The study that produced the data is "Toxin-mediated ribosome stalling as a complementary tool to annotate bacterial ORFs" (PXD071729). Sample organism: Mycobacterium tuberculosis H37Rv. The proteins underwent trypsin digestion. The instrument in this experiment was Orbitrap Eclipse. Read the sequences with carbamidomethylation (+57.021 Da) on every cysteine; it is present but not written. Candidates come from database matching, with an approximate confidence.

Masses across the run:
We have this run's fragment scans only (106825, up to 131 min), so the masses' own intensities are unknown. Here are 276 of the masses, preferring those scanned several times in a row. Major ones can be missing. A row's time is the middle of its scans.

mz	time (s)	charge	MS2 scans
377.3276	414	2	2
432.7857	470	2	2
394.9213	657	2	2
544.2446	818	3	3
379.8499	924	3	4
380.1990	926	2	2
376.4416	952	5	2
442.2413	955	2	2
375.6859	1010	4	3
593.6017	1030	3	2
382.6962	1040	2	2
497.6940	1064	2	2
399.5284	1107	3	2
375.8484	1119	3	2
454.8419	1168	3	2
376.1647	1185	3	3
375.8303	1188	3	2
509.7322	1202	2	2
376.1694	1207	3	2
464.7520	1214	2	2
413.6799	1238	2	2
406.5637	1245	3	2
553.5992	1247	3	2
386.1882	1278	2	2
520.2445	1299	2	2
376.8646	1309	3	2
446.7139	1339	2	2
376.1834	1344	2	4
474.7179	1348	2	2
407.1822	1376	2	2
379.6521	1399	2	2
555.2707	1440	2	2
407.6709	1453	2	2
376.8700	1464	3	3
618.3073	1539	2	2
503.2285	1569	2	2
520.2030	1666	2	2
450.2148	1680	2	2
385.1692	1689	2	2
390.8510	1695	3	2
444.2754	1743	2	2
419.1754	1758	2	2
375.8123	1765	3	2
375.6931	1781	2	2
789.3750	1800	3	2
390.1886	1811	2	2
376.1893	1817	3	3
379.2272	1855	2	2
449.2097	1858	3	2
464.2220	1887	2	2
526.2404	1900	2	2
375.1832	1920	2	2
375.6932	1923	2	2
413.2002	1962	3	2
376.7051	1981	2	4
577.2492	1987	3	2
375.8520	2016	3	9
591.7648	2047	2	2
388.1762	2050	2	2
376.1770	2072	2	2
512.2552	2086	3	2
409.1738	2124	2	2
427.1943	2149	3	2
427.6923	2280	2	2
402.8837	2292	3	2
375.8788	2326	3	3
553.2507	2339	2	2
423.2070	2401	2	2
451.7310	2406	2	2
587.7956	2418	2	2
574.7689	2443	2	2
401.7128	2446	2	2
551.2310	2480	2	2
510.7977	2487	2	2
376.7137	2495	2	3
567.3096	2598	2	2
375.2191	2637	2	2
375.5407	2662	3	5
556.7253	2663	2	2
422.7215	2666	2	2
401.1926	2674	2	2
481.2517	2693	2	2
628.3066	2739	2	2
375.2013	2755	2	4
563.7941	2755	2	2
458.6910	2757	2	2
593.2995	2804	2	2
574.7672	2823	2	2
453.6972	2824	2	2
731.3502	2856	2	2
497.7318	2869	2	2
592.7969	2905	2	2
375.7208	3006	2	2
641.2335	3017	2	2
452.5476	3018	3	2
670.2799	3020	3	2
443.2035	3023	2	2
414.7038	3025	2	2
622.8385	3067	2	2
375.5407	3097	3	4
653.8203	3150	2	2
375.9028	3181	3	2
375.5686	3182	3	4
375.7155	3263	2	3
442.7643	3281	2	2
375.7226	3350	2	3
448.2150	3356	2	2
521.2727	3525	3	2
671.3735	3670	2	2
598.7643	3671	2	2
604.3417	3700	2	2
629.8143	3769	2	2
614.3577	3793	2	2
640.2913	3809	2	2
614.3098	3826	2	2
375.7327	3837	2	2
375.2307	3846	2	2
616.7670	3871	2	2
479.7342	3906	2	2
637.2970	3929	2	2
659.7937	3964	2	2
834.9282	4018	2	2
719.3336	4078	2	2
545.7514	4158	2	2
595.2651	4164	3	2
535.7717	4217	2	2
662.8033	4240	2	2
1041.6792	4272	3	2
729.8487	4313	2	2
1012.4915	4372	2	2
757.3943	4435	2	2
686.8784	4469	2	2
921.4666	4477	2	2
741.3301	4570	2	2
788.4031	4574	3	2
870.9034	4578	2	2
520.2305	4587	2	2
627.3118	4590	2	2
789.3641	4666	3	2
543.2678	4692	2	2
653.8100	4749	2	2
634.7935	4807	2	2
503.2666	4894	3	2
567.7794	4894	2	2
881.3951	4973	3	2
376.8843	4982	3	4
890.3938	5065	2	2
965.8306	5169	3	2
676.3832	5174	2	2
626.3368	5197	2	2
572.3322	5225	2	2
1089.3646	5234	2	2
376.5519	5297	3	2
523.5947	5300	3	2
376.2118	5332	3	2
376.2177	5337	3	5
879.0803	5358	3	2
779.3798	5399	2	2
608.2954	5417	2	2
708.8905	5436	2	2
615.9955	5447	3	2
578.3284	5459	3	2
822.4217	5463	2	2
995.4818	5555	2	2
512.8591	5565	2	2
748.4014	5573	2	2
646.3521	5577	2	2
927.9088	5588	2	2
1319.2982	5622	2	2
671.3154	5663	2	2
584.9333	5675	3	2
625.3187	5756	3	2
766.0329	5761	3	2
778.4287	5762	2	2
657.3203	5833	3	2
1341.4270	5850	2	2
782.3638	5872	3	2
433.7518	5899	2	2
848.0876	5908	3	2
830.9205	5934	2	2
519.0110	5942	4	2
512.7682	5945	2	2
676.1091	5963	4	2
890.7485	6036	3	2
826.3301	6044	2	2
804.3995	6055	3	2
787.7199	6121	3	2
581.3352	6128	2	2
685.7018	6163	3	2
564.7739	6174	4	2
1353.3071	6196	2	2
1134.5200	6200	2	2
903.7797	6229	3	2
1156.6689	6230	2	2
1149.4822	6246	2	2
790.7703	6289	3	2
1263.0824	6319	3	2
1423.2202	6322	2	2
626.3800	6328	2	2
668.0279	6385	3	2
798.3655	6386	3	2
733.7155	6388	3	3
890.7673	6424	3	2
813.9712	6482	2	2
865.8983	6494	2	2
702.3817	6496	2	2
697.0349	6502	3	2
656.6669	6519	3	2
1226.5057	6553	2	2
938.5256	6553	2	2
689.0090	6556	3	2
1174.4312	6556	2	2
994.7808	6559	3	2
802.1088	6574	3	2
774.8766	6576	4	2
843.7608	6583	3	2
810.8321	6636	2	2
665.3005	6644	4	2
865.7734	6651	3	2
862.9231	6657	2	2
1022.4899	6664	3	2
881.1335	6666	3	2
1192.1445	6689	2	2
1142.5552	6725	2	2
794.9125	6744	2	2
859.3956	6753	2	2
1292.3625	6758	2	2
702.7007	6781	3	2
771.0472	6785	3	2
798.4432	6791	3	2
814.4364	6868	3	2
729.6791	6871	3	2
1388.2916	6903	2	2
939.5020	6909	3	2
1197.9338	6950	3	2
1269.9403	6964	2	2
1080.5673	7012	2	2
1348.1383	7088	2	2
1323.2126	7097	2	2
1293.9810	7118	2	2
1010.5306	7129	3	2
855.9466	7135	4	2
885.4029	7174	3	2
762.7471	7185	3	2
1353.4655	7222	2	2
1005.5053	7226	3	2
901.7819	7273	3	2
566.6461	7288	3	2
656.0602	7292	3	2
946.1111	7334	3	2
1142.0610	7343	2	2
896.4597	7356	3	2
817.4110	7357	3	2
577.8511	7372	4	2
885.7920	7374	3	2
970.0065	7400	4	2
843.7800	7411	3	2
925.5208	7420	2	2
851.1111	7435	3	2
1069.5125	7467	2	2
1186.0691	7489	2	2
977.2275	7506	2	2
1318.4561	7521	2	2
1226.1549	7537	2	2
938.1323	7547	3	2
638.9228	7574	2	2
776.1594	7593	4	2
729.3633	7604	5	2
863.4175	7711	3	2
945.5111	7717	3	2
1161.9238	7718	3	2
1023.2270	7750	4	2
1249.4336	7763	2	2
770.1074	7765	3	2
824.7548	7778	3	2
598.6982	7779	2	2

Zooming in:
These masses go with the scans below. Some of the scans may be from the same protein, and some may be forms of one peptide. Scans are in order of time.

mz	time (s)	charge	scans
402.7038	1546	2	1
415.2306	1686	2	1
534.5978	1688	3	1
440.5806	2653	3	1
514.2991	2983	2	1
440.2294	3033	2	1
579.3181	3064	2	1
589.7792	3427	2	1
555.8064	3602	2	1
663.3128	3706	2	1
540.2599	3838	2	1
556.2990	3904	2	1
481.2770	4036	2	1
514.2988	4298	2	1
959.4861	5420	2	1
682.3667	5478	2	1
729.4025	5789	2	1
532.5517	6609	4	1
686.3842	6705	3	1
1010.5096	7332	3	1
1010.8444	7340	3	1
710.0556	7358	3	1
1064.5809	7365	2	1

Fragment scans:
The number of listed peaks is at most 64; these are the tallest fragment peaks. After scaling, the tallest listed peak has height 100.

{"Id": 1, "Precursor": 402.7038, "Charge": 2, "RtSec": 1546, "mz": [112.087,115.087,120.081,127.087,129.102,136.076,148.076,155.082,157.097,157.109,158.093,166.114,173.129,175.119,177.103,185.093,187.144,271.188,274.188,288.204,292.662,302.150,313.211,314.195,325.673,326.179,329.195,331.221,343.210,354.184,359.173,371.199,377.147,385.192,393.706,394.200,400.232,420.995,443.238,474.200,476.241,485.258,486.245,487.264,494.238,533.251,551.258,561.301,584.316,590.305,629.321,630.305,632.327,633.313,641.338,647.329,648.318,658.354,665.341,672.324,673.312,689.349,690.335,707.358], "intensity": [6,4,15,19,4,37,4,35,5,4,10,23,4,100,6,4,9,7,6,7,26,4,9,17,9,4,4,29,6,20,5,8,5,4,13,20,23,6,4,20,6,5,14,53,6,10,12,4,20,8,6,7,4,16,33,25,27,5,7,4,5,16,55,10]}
Suggested sequence: YGPSGPAR [almost certain]
Explained peaks:
- 175.119: y1
- 343.210: y3
- 400.232: y4
- 487.264: y5
- 584.316: y6
- 292.662: y6^2
- 641.338: y7
- 157.109: y1-H2O
- 158.093: y1-NH3
- 326.179: y3-NH3
- 112.087: immonium R-NH3
- 136.076: immonium Y

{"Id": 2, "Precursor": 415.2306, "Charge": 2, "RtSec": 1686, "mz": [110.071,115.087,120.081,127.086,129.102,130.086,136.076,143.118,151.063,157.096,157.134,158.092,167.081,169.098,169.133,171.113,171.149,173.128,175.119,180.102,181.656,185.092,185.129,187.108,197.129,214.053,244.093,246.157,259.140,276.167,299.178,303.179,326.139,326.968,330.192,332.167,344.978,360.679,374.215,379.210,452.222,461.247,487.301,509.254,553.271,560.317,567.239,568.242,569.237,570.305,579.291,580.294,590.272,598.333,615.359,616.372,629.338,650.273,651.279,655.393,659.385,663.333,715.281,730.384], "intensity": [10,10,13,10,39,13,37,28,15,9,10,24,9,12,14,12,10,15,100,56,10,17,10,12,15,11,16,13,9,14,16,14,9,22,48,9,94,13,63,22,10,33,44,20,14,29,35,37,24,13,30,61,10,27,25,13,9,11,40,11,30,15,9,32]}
Suggested sequence: VDQLAAGR [almost certain]
Explained peaks:
- 175.119: y1
- 303.179: y3
- 374.215: y4
- 487.301: y5
- 615.359: y6
- 730.384: y7
- 158.092: y1-NH3
- 598.333: y6-NH3
- 326.139: b3-NH3
- 187.108: a2

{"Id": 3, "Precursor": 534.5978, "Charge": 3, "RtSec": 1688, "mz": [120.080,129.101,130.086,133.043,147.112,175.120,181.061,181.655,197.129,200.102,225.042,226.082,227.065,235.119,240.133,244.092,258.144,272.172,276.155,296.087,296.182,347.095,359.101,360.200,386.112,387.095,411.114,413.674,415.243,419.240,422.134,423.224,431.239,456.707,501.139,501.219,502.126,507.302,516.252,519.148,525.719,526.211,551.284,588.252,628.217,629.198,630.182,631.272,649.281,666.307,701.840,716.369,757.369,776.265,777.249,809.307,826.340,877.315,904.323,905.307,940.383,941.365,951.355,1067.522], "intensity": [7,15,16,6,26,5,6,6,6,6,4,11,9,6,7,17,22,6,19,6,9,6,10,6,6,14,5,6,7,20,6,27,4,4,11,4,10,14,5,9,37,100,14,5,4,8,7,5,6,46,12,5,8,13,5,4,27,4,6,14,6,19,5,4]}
Suggested sequence: AQPHTHDVDVAAGQR [highly likely]
Explained peaks:
- 175.120: y1
- 360.200: y3
- 431.239: y4
- 716.369: y7
- 1067.522: y10
- 701.840: y13^2
- 200.102: b2
- 501.219: b9^2
- 757.369: y14-NH3^2
Another precursor seems to contribute: QNCDQFEK (2+), giving y1 147.112, y2 276.155, y3 423.224, y4 551.284, y5 666.307, y6 826.340, y7 940.383

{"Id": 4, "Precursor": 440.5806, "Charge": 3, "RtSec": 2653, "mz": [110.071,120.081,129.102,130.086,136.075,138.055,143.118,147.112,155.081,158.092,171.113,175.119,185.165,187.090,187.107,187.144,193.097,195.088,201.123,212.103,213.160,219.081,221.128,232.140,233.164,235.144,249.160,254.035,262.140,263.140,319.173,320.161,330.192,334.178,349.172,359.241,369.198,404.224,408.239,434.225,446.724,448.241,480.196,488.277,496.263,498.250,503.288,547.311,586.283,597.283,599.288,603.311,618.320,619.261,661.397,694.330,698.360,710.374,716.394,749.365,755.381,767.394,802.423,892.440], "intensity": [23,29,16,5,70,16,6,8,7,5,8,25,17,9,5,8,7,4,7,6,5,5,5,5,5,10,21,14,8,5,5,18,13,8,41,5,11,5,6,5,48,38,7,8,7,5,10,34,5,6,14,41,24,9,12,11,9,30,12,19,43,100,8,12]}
Suggested sequence: VLTIHGVTEHGR with an M+1 precursor [almost certain]
Explained peaks:
- 175.119: y1
- 232.140: y2
- 369.198: y3
- 599.288: y5
- 698.360: y6
- 755.381: y7
- 892.440: y8
- 446.724: y8^2
- 213.160: b2
- 158.092: y1-NH3
- 185.165: a2
- 110.071: immonium H

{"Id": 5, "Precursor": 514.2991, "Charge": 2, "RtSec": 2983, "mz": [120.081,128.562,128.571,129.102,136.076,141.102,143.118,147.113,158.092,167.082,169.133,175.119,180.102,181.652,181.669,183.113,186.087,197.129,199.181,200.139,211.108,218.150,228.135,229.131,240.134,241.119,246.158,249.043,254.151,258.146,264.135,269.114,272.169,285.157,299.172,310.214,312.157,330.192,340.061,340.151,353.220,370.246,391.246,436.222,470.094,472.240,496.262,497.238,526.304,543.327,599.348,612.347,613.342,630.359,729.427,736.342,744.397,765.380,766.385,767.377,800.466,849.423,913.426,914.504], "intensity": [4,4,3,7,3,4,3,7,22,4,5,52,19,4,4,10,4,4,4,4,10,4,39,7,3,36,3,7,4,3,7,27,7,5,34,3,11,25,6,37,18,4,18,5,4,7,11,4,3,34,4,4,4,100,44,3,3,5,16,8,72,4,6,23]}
Suggested sequence: INAVSPSIAR [almost certain]
Explained peaks:
- 175.119: y1
- 246.158: y2
- 543.327: y5
- 272.169: y5^2
- 630.359: y6
- 729.427: y7
- 800.466: y8
- 914.504: y9
- 228.135: b2
- 299.172: b3
- 158.092: y1-NH3
- 229.131: y2-NH3
- 526.304: y5-NH3
- 612.347: y6-H2O
- 211.108: b2-NH3
- 200.139: a2
- 186.087: internal-NA
- 240.134: internal-AVS-H2O
- 258.146: internal-AVS
- 285.157: internal-NAV

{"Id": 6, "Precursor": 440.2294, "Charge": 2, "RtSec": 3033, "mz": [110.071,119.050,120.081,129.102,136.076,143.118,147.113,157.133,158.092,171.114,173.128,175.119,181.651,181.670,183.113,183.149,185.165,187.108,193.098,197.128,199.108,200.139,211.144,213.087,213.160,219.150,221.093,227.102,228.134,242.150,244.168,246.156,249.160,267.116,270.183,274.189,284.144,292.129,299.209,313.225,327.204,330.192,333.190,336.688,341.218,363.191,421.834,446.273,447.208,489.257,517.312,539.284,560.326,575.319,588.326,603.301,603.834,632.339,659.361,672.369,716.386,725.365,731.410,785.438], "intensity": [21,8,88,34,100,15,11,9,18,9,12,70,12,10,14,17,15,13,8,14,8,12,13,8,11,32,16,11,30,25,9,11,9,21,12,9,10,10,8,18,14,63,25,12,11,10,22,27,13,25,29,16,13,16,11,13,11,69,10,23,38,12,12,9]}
Suggested sequence: YGAVWQR [almost certain]
Explained peaks:
- 175.119: y1
- 489.257: y3
- 588.326: y4
- 659.361: y5
- 716.386: y6
- 221.093: b2
- 292.129: b3
- 158.092: y1-NH3
- 193.098: a2
- 228.134: internal-GAV
- 136.076: immonium Y

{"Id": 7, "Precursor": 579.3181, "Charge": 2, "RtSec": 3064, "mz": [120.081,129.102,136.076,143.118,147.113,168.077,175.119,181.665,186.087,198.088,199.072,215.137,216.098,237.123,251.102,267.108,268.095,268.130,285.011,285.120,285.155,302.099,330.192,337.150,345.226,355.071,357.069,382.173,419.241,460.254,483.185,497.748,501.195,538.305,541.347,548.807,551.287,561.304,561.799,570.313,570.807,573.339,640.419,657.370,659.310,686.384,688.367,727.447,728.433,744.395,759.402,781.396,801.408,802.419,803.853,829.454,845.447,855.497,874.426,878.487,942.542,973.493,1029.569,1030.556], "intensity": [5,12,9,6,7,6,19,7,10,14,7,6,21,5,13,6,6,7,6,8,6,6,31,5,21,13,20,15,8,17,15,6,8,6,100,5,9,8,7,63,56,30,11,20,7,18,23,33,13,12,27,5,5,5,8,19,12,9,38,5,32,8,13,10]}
Suggested sequence: QSSQSVPGLVR [almost certain]
Explained peaks:
- 175.119: y1
- 541.347: y5
- 640.419: y6
- 727.447: y7
- 855.497: y8
- 942.542: y9
- 1029.569: y10
- 216.098: b2
- 198.088: b2-H2O
- 199.072: b2-NH3
- 285.120: b3-H2O
- 501.195: b5-NH3
- 570.313: precursor-H2O^2
- 570.807: precursor-NH3^2

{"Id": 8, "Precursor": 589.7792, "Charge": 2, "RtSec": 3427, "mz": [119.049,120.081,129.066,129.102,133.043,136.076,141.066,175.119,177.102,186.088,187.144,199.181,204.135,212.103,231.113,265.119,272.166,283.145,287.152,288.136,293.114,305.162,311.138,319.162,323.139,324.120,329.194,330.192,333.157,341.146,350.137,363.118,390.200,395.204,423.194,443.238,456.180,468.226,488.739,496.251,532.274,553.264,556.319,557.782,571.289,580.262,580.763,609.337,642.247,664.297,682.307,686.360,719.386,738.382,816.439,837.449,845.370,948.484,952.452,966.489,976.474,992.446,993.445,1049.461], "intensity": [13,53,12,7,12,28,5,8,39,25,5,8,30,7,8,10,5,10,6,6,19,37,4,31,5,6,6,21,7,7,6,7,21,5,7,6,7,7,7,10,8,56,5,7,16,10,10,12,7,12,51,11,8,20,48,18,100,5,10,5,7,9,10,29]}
Suggested sequence: MACPYLNPGR [highly likely]
Explained peaks:
- 175.119: y1
- 329.194: y3
- 443.238: y4
- 556.319: y5
- 719.386: y6
- 816.439: y7
- 976.474: y8
- 488.739: y8^2
- 363.118: b3
- 133.043: immonium C(cam)
- 136.076: immonium Y
Another precursor seems to contribute: GAGFYEYADGK (2+), giving b2 129.066, b3 186.088, y2 204.135, y3 319.162, b4 333.157, y4 390.200, y5 553.264, y6 682.307, y7 845.370, y8 992.446, y9 1049.461

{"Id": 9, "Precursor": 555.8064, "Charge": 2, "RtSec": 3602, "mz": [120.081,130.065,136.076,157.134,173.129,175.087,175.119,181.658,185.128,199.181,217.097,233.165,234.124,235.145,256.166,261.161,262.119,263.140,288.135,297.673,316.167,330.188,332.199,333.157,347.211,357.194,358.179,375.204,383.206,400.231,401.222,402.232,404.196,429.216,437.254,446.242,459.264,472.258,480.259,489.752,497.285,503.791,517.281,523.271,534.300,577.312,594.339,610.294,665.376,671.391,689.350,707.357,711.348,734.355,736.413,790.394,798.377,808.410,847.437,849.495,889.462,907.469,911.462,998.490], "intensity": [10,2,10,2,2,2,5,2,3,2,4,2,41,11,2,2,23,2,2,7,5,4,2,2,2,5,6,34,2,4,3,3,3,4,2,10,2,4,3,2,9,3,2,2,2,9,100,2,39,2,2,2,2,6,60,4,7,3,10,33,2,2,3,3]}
Suggested sequence: NFLAAPPPQR [almost certain]
Explained peaks:
- 175.119: y1
- 400.231: y3
- 497.285: y4
- 594.339: y5
- 297.673: y5^2
- 665.376: y6
- 736.413: y7
- 849.495: y8
- 262.119: b2
- 375.204: b3
- 446.242: b4
- 517.281: b5
- 383.206: y3-NH3
- 480.259: y4-NH3
- 577.312: y5-NH3
- 357.194: b3-H2O
- 358.179: b3-NH3
- 429.216: b4-NH3
- 234.124: a2
- 347.211: a3
- 157.134: internal-LA-CO
- 185.128: internal-LA
- 233.165: internal-FL-CO
- 256.166: internal-LAA
- 261.161: internal-FL
- 332.199: internal-FLA
- 120.081: immonium F
Another precursor seems to contribute: ISISTSGGSFR (2+), giving y6 610.294, y7 711.348, b9 790.394, y8 798.377, y9 911.462, y10 998.490

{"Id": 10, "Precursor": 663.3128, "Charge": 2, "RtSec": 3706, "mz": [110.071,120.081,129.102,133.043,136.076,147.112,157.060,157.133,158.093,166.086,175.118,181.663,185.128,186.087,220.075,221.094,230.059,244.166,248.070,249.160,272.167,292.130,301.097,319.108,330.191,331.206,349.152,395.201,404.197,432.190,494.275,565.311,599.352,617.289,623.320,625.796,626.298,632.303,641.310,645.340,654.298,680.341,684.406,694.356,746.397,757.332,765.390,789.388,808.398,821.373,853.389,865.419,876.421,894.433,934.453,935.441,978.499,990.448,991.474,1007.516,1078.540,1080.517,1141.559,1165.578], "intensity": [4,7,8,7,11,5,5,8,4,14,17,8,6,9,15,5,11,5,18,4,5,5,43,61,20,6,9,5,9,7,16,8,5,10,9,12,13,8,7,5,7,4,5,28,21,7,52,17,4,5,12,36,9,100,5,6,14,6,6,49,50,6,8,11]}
Suggested sequence: CSAIEAAEYGVR [almost certain]
Explained peaks:
- 175.118: y1
- 331.206: y3
- 494.275: y4
- 623.320: y5
- 694.356: y6
- 765.390: y7
- 894.433: y8
- 1007.516: y9
- 1078.540: y10
- 1165.578: y11
- 248.070: b2
- 319.108: b3
- 432.190: b4
- 158.093: y1-NH3
- 876.421: y8-H2O
- 230.059: b2-H2O
- 301.097: b3-H2O
- 133.043: a1
- 220.075: a2
- 404.197: a4
- 654.298: precursor-H2O^2
- 157.133: internal-AI-CO
- 185.128: internal-AI
- 221.094: internal-YG
- 136.076: immonium Y
Another precursor seems to contribute: ANYIGQDGLYGR (2+), giving b2 186.087, b3 349.152, y3 395.201, y5 565.311, y6 680.341, y7 808.398, y8 865.419, y9 978.499, y10 1141.559

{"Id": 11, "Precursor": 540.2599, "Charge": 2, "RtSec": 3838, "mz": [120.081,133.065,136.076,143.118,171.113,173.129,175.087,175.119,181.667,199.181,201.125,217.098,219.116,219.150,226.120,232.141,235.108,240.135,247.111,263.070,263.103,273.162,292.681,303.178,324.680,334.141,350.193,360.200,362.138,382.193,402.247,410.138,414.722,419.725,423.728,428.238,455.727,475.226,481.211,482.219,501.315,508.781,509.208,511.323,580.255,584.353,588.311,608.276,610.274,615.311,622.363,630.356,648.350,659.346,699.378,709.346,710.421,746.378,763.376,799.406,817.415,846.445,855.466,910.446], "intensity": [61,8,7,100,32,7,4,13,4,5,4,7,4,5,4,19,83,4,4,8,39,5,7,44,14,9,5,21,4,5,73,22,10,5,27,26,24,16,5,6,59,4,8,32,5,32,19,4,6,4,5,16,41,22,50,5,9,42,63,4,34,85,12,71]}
Suggested sequence: DFASALDQGR [almost certain]
Explained peaks:
- 175.119: y1
- 232.141: y2
- 360.200: y3
- 475.226: y4
- 588.311: y5
- 659.346: y6
- 746.378: y7
- 817.415: y8
- 263.103: b2
- 334.141: b3
- 799.406: y8-H2O
- 235.108: a2
- 120.081: immonium F
Another precursor seems to contribute: AVFDM(ox)VVAGR (2+), giving b2 171.113, y3 303.178, y4 402.247, y5 501.315, y6 648.350, y7 763.376, y8 910.446

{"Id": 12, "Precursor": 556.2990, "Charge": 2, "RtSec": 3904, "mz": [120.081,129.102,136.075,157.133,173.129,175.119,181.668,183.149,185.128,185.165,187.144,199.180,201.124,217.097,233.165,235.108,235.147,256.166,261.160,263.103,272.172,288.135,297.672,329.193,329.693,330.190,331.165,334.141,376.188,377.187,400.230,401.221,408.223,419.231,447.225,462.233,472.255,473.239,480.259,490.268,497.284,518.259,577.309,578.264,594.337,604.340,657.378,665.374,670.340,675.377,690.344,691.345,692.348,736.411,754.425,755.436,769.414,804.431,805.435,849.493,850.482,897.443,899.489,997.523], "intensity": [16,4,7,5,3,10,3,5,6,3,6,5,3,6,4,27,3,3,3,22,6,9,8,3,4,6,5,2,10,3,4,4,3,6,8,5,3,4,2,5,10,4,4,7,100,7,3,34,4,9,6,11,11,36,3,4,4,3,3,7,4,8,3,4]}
Against scan 9, the neutral mass is about 0.99 Da heavier. Recurring here: that scan's y1, y3, y4, y5, y5^2, y6, y7 and y8. Moved by the same mass: scan 9's b2 to 263.103, b3 to 376.188, b4 to 447.225, b5 to 518.259.
Suggested sequence: N(deam)FLAAPPPQR [almost certain]
Explained peaks:
- 175.119: y1
- 400.230: y3
- 497.284: y4
- 594.337: y5
- 297.672: y5^2
- 665.374: y6
- 736.411: y7
- 849.493: y8
- 263.103: b2
- 376.188: b3
- 447.225: b4
- 518.259: b5
- 480.259: y4-NH3
- 577.309: y5-NH3
- 490.268: y9-NH3^2
- 235.108: a2
- 419.231: a4
- 157.133: internal-LA-CO
- 185.128: internal-LA
- 233.165: internal-FL-CO
- 256.166: internal-LAA
- 261.160: internal-FL
- 120.081: immonium F

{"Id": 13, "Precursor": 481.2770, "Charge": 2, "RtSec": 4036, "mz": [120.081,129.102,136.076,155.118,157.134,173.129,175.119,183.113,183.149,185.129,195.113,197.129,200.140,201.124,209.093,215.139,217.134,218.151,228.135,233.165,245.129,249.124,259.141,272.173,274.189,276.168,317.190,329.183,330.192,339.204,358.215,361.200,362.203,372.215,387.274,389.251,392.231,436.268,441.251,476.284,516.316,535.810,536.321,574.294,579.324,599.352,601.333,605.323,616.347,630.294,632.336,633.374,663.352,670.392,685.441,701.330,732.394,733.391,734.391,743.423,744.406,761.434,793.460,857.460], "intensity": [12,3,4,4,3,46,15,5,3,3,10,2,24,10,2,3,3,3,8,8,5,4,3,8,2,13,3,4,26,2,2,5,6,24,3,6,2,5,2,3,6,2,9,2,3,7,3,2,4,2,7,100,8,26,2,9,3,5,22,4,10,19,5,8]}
Suggested sequence: SLQPFITR [almost certain]
Explained peaks:
- 175.119: y1
- 276.168: y2
- 389.251: y3
- 536.321: y4
- 633.374: y5
- 317.190: y5^2
- 761.434: y6
- 201.124: b2
- 329.183: b3
- 259.141: y2-NH3
- 616.347: y5-NH3
- 743.423: y6-H2O
- 744.406: y6-NH3
- 372.215: y6-H2O^2
- 183.113: b2-H2O
- 173.129: a2
- 197.129: internal-IT-H2O
- 215.139: internal-IT
- 217.134: internal-PF-CO
- 245.129: internal-PF
- 339.204: internal-LQP
- 358.215: internal-PFI
- 120.081: immonium F
Another precursor seems to contribute: NLAM(ox)ELVR (2+), giving b2 228.135, y2 274.189, y3 387.274, y4 516.316, y5 663.352, y6 734.391

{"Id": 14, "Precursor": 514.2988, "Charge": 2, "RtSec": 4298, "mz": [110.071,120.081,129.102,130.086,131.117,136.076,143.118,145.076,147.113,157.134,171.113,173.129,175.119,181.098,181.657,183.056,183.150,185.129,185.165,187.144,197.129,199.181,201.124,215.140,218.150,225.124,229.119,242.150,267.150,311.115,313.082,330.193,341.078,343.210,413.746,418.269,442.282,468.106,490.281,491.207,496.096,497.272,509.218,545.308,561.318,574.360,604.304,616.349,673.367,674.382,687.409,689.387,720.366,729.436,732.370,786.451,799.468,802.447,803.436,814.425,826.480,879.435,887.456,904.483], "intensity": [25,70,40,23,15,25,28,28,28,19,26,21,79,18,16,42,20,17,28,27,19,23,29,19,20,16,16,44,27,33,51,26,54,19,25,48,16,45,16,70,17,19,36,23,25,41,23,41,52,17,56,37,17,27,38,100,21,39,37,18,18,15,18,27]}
Suggested sequence: LQLGVDNLR [almost certain]
Explained peaks:
- 175.119: y1
- 616.349: y5
- 673.367: y6
- 786.451: y7
- 242.150: b2
- 225.124: b2-NH3

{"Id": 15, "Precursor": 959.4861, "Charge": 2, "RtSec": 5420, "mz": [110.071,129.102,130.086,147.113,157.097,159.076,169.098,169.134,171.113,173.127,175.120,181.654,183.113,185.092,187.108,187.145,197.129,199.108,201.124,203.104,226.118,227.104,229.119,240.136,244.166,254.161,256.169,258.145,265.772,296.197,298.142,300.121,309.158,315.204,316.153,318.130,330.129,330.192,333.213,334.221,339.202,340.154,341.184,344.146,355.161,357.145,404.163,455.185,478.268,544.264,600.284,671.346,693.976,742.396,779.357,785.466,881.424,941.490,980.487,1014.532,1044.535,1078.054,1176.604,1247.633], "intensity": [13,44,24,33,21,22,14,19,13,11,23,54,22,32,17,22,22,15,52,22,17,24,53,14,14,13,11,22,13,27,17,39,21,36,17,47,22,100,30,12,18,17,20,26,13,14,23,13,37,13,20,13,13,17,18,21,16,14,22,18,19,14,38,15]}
Suggested sequence: VEIDDVAPVVSCGVYPAK [highly likely]
Explained peaks:
- 147.113: y1
- 315.204: y3
- 478.268: y4
- 881.424: y8
- 980.487: y9
- 1176.604: y11
- 1247.633: y12
- 229.119: b2
- 129.102: y1-H2O
- 130.086: y1-NH3
- 201.124: a2
- 296.197: internal-PVV
- 330.129: internal-DDV
- 344.146: internal-IDD
- 404.163: internal-VSCG
- 600.284: internal-PVVSCG

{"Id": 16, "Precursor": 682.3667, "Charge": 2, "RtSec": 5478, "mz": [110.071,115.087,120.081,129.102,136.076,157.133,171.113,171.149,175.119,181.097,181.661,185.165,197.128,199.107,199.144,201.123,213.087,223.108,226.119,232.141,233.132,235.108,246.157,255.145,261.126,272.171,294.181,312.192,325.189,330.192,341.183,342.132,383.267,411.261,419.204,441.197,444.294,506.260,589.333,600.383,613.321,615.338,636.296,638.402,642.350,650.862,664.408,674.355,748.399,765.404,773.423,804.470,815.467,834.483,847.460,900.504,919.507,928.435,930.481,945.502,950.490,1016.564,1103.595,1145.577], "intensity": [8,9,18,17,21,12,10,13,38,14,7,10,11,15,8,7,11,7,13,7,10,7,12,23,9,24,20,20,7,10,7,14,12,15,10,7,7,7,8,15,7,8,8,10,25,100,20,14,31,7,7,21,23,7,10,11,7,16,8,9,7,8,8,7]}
Suggested sequence: no reliable match
Part of the spectrum fits: DPEVVQAYNTDPLVHHGR (3+), giving y1 175.119, b2 213.087, y2 232.141, b3 342.132, b4 441.197, y4 506.260, y7 815.467, y10 1145.577

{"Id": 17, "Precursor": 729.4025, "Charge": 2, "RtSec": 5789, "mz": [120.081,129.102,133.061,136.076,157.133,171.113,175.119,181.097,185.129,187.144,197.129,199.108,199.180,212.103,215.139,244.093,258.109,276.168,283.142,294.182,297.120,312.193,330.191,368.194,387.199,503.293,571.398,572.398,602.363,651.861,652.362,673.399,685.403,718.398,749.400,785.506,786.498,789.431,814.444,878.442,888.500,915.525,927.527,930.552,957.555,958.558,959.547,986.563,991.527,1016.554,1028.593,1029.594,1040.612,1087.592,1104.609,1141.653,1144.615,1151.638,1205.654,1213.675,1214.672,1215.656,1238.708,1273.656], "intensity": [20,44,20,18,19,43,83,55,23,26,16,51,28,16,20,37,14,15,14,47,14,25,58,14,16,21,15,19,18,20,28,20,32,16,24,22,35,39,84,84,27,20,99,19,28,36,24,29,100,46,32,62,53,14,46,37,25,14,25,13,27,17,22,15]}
Suggested sequence: LGETAAELSALGLGR [highly likely]
Explained peaks:
- 175.119: y1
- 673.399: y7
- 915.525: y9
- 986.563: y10
- 171.113: b2

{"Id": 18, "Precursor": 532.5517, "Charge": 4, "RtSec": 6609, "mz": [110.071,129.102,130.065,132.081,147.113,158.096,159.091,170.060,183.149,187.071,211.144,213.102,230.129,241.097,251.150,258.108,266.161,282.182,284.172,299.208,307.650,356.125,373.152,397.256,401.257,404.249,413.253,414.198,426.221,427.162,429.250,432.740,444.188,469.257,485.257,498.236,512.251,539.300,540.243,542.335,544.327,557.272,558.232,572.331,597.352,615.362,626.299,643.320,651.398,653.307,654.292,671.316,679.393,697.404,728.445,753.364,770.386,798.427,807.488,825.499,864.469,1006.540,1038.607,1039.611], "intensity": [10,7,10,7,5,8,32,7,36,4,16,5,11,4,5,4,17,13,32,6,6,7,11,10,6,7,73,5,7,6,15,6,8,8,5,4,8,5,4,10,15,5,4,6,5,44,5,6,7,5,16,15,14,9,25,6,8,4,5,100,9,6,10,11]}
Suggested sequence: LAHHLPEIPIAAPDLLGHGR [highly likely]
Explained peaks:
- 426.221: y4
- 539.300: y5
- 864.469: y8
- 432.740: y8^2
- 1006.540: y10
- 230.129: b4^2
- 572.331: b5
- 798.427: b7
- 110.071: immonium H
Another precursor seems to contribute: WADALGGVPLAFIHK (3+), giving y1 147.113, y2 284.172, b3 373.152, y3 397.256, b4 444.188, y4 544.327, b5 557.272, y5 615.362, b7 671.316, y6 728.445, b8 770.386, y7 825.499, y10 1038.607

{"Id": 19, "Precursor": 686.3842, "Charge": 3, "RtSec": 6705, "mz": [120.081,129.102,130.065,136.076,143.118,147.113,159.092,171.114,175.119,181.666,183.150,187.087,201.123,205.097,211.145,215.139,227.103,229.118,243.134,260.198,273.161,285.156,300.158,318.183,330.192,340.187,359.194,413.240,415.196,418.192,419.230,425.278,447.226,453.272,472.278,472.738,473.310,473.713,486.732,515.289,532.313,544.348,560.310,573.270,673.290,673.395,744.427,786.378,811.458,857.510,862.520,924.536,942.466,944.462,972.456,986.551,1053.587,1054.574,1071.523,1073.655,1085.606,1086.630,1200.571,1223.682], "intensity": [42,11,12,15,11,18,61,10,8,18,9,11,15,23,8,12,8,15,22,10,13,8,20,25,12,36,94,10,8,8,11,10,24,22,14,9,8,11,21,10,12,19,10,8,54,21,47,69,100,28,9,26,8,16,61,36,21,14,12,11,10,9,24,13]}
Suggested sequence: unknown
Part of the spectrum fits: TREGNDLWVELAEANVLK (3+), giving y1 147.113, y2 260.198, y4 473.310, y5 544.348, b6 673.290, y7 744.427, b7 786.378, y8 857.510, b8 972.456, y9 986.551, b9 1071.523, b10 1200.571

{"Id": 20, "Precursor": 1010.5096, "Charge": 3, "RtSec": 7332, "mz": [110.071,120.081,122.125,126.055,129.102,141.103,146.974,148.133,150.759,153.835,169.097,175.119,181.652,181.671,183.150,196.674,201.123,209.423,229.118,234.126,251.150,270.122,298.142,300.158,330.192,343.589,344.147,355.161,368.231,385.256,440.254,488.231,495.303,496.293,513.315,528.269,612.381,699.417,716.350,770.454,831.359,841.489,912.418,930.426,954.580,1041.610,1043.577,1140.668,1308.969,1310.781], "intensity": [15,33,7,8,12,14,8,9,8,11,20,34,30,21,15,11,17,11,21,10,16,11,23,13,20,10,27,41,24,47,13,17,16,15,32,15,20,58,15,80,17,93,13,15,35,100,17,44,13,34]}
Suggested sequence: VEDLAGMDVFQGCPAEGLVSLAASVQPLR [almost certain]
Explained peaks:
- 175.119: y1
- 385.256: y3
- 513.315: y4
- 612.381: y5
- 699.417: y6
- 770.454: y7
- 841.489: y8
- 954.580: y9
- 1041.610: y10
- 1140.668: y11
- 1310.781: y13
- 229.118: b2
- 344.147: b3
- 528.269: b5
- 831.359: b8
- 930.426: b9
- 368.231: y3-NH3
- 495.303: y4-H2O
- 496.293: y4-NH3
- 912.418: b9-H2O
- 201.123: a2
- 141.103: internal-PA-CO
- 169.097: internal-PA
- 298.142: internal-PAE
- 300.158: internal-DLA
- 355.161: internal-PAEG
- 120.081: immonium F

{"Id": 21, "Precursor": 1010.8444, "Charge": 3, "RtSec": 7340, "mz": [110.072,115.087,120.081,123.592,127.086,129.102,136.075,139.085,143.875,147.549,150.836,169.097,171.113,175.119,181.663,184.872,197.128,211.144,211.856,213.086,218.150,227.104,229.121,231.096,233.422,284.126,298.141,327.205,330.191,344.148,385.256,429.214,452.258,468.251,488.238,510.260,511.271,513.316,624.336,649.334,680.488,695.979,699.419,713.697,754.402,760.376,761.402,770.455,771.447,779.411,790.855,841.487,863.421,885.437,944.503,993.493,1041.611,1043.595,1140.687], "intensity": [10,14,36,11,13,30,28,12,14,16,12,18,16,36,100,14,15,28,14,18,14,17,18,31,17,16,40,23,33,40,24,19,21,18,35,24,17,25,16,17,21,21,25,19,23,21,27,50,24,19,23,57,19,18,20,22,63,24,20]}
Suggested sequence: VEDLAGMDVFQGCPAEGLVSLAASVQPLR with an M+1 precursor [highly likely]
Explained peaks:
- 175.119: y1
- 385.256: y3
- 513.316: y4
- 699.419: y6
- 770.455: y7
- 841.487: y8
- 1041.611: y10
- 1140.687: y11
- 229.121: b2
- 344.148: b3
- 510.260: b5-H2O
- 298.141: internal-PAE
- 468.251: internal-PAEGL
- 120.081: immonium F

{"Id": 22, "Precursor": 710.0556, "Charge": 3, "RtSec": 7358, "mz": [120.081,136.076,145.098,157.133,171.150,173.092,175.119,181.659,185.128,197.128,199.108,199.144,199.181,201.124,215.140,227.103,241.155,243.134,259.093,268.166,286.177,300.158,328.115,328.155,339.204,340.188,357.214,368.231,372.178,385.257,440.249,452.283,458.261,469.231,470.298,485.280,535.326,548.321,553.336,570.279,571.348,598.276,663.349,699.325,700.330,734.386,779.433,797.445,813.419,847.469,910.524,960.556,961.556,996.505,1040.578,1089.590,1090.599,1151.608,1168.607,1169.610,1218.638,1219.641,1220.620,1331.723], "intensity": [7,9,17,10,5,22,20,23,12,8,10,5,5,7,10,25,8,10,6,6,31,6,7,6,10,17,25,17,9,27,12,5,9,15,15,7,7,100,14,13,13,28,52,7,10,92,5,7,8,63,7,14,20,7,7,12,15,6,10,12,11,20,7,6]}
Suggested sequence: TALALTPEIEELLADYPLR [almost certain]
Explained peaks:
- 175.119: y1
- 385.257: y3
- 548.321: y4
- 663.349: y5
- 734.386: y6
- 847.469: y7
- 960.556: y8
- 1089.590: y9
- 1218.638: y10
- 1331.723: y11
- 173.092: b2
- 286.177: b3
- 357.214: b4
- 470.298: b5
- 571.348: b6
- 797.445: b8
- 910.524: b9
- 1168.607: b11
- 368.231: y3-NH3
- 268.166: b3-H2O
- 339.204: b4-H2O
- 452.283: b5-H2O
- 553.336: b6-H2O
- 779.433: b8-H2O
- 145.098: a2
- 157.133: internal-AL-CO
- 185.128: internal-AL
- 197.128: internal-LT-H2O
- 199.108: internal-TP
- 215.140: internal-LT
- 227.103: internal-PE
- 243.134: internal-EI
- 259.093: internal-EE
- 300.158: internal-LAD
- 340.188: internal-PEI
- 372.178: internal-EIE
- 469.231: internal-PEIE
- 598.276: internal-PEIEE
- 136.076: immonium Y
- 1090.599: y9 iso1
- 1169.610: b11 iso1

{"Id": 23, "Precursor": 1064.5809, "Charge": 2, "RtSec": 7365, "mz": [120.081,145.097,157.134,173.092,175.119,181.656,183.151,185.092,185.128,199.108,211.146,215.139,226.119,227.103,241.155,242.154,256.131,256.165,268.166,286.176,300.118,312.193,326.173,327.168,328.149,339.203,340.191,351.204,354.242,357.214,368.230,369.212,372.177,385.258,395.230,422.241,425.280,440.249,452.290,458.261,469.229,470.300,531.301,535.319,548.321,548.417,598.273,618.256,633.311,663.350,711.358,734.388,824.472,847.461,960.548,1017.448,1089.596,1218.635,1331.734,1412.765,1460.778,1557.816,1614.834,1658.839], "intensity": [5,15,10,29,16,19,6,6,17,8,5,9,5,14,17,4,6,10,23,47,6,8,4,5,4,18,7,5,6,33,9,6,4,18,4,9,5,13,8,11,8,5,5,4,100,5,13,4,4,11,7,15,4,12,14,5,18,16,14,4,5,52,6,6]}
The same neutral mass as scan 22, in a different charge state and at about the same time. Recurring here: scan 22's y4, y5, y6, y7, y8, y9, y10 and y11.
Suggested sequence: TALALTPEIEELLADYPLR [almost certain]
Explained peaks:
- 175.119: y1
- 385.258: y3
- 548.321: y4
- 663.350: y5
- 734.388: y6
- 847.461: y7
- 960.548: y8
- 1089.596: y9
- 1218.635: y10
- 1331.734: y11
- 1460.778: y12
- 1557.816: y13
- 1658.839: y14
- 173.092: b2
- 286.176: b3
- 357.214: b4
- 470.300: b5
- 368.230: y3-NH3
- 531.301: y4-NH3
- 268.166: b3-H2O
- 339.203: b4-H2O
- 452.290: b5-H2O
- 145.097: a2
- 157.134: internal-AL-CO
- 183.151: internal-PL-CO
- 185.128: internal-AL
- 199.108: internal-TP
- 211.146: internal-PL
- 215.139: internal-LT
- 227.103: internal-PE
- 256.165: internal-ALA
- 312.193: internal-LTP
- 328.149: internal-TPE
- 372.177: internal-EIE
- 469.229: internal-PEIE
- 598.273: internal-PEIEE
- 711.358: internal-PEIEEL

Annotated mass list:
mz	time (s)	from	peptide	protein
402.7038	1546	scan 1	YGPSGPAR	lipV
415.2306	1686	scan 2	VDQLAAGR	Possible conserved membrane protein (O69661)
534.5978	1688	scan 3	AQPHTHDVDVAAGQR	Possible conserved membrane protein (O69661)
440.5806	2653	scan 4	VLTIHGVTEHGR with an M+1 precursor	lipV
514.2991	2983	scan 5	INAVSPSIAR	ipdF
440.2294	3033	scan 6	YGAVWQR	Rv0998
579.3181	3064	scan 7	QSSQSVPGLVR	Possible conserved membrane protein (O69661)
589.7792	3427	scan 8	MACPYLNPGR	dnaQ
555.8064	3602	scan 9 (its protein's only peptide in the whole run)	NFLAAPPPQR	TB8.4 (rests on one peptide)
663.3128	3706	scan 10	CSAIEAAEYGVR	ipdF
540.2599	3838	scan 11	DFASALDQGR	glgE
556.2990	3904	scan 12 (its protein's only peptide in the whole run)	N(deam)FLAAPPPQR	TB8.4 (rests on one peptide)
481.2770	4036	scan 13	SLQPFITR	glgE
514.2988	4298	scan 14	LQLGVDNLR	dnaQ
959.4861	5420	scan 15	VEIDDVAPVVSCGVYPAK	glgE
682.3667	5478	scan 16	unassigned	-
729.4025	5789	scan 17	LGETAAELSALGLGR	ipdF
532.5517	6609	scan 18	LAHHLPEIPIAAPDLLGHGR	lipV
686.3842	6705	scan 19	unassigned	-
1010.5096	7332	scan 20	VEDLAGMDVFQGCPAEGLVSLAASVQPLR	Rv0998
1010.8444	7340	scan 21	VEDLAGMDVFQGCPAEGLVSLAASVQPLR with an M+1 precursor	Rv0998
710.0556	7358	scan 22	TALALTPEIEELLADYPLR	glgE
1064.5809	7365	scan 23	TALALTPEIEELLADYPLR	glgE

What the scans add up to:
- Scans 1, 4 and 18: 3 peptides of Lipase LipV (lipV, L0TC47). These scans cover residues 10-29 and 34-53 of its 261 residues.
- Scans 2, 3 and 7: 3 peptides of Possible conserved membrane protein (Rv3693, O69661). These scans cover residues 96-110, 144-154 and 375-382 of its 440 residues.
- Scans 5, 10 and 17: 3 peptides of (5R,7aS)-5-hydroxy-7a-methyl-1-oxo-2,3,5,6,7,7a-hexahydro-1H-indene-carboxyl-CoA reductase (ipdF, I6YCF0). These scans cover residues 56-70 and 183-204 of its 262 residues.
- Scans 6, 20 and 21: 2 peptides of Acetyltransferase Pat (Rv0998, O05581). These scans cover residues 12-40 and 287-293 of its 333 residues.
- Scans 8 and 14: 2 peptides of Probable DNA polymerase III (Epsilon subunit) DnaQ (dnaQ, O69678). These scans cover residues 134-142 and 215-224 of its 329 residues.
- Scans 11, 13, 15, 22 and 23: 4 peptides of Alpha-1,4-glucan:maltose-1-phosphate maltosyltransferase (glgE, P9WQ17). These scans cover residues 18-35, 193-211 and 564-581 of its 701 residues.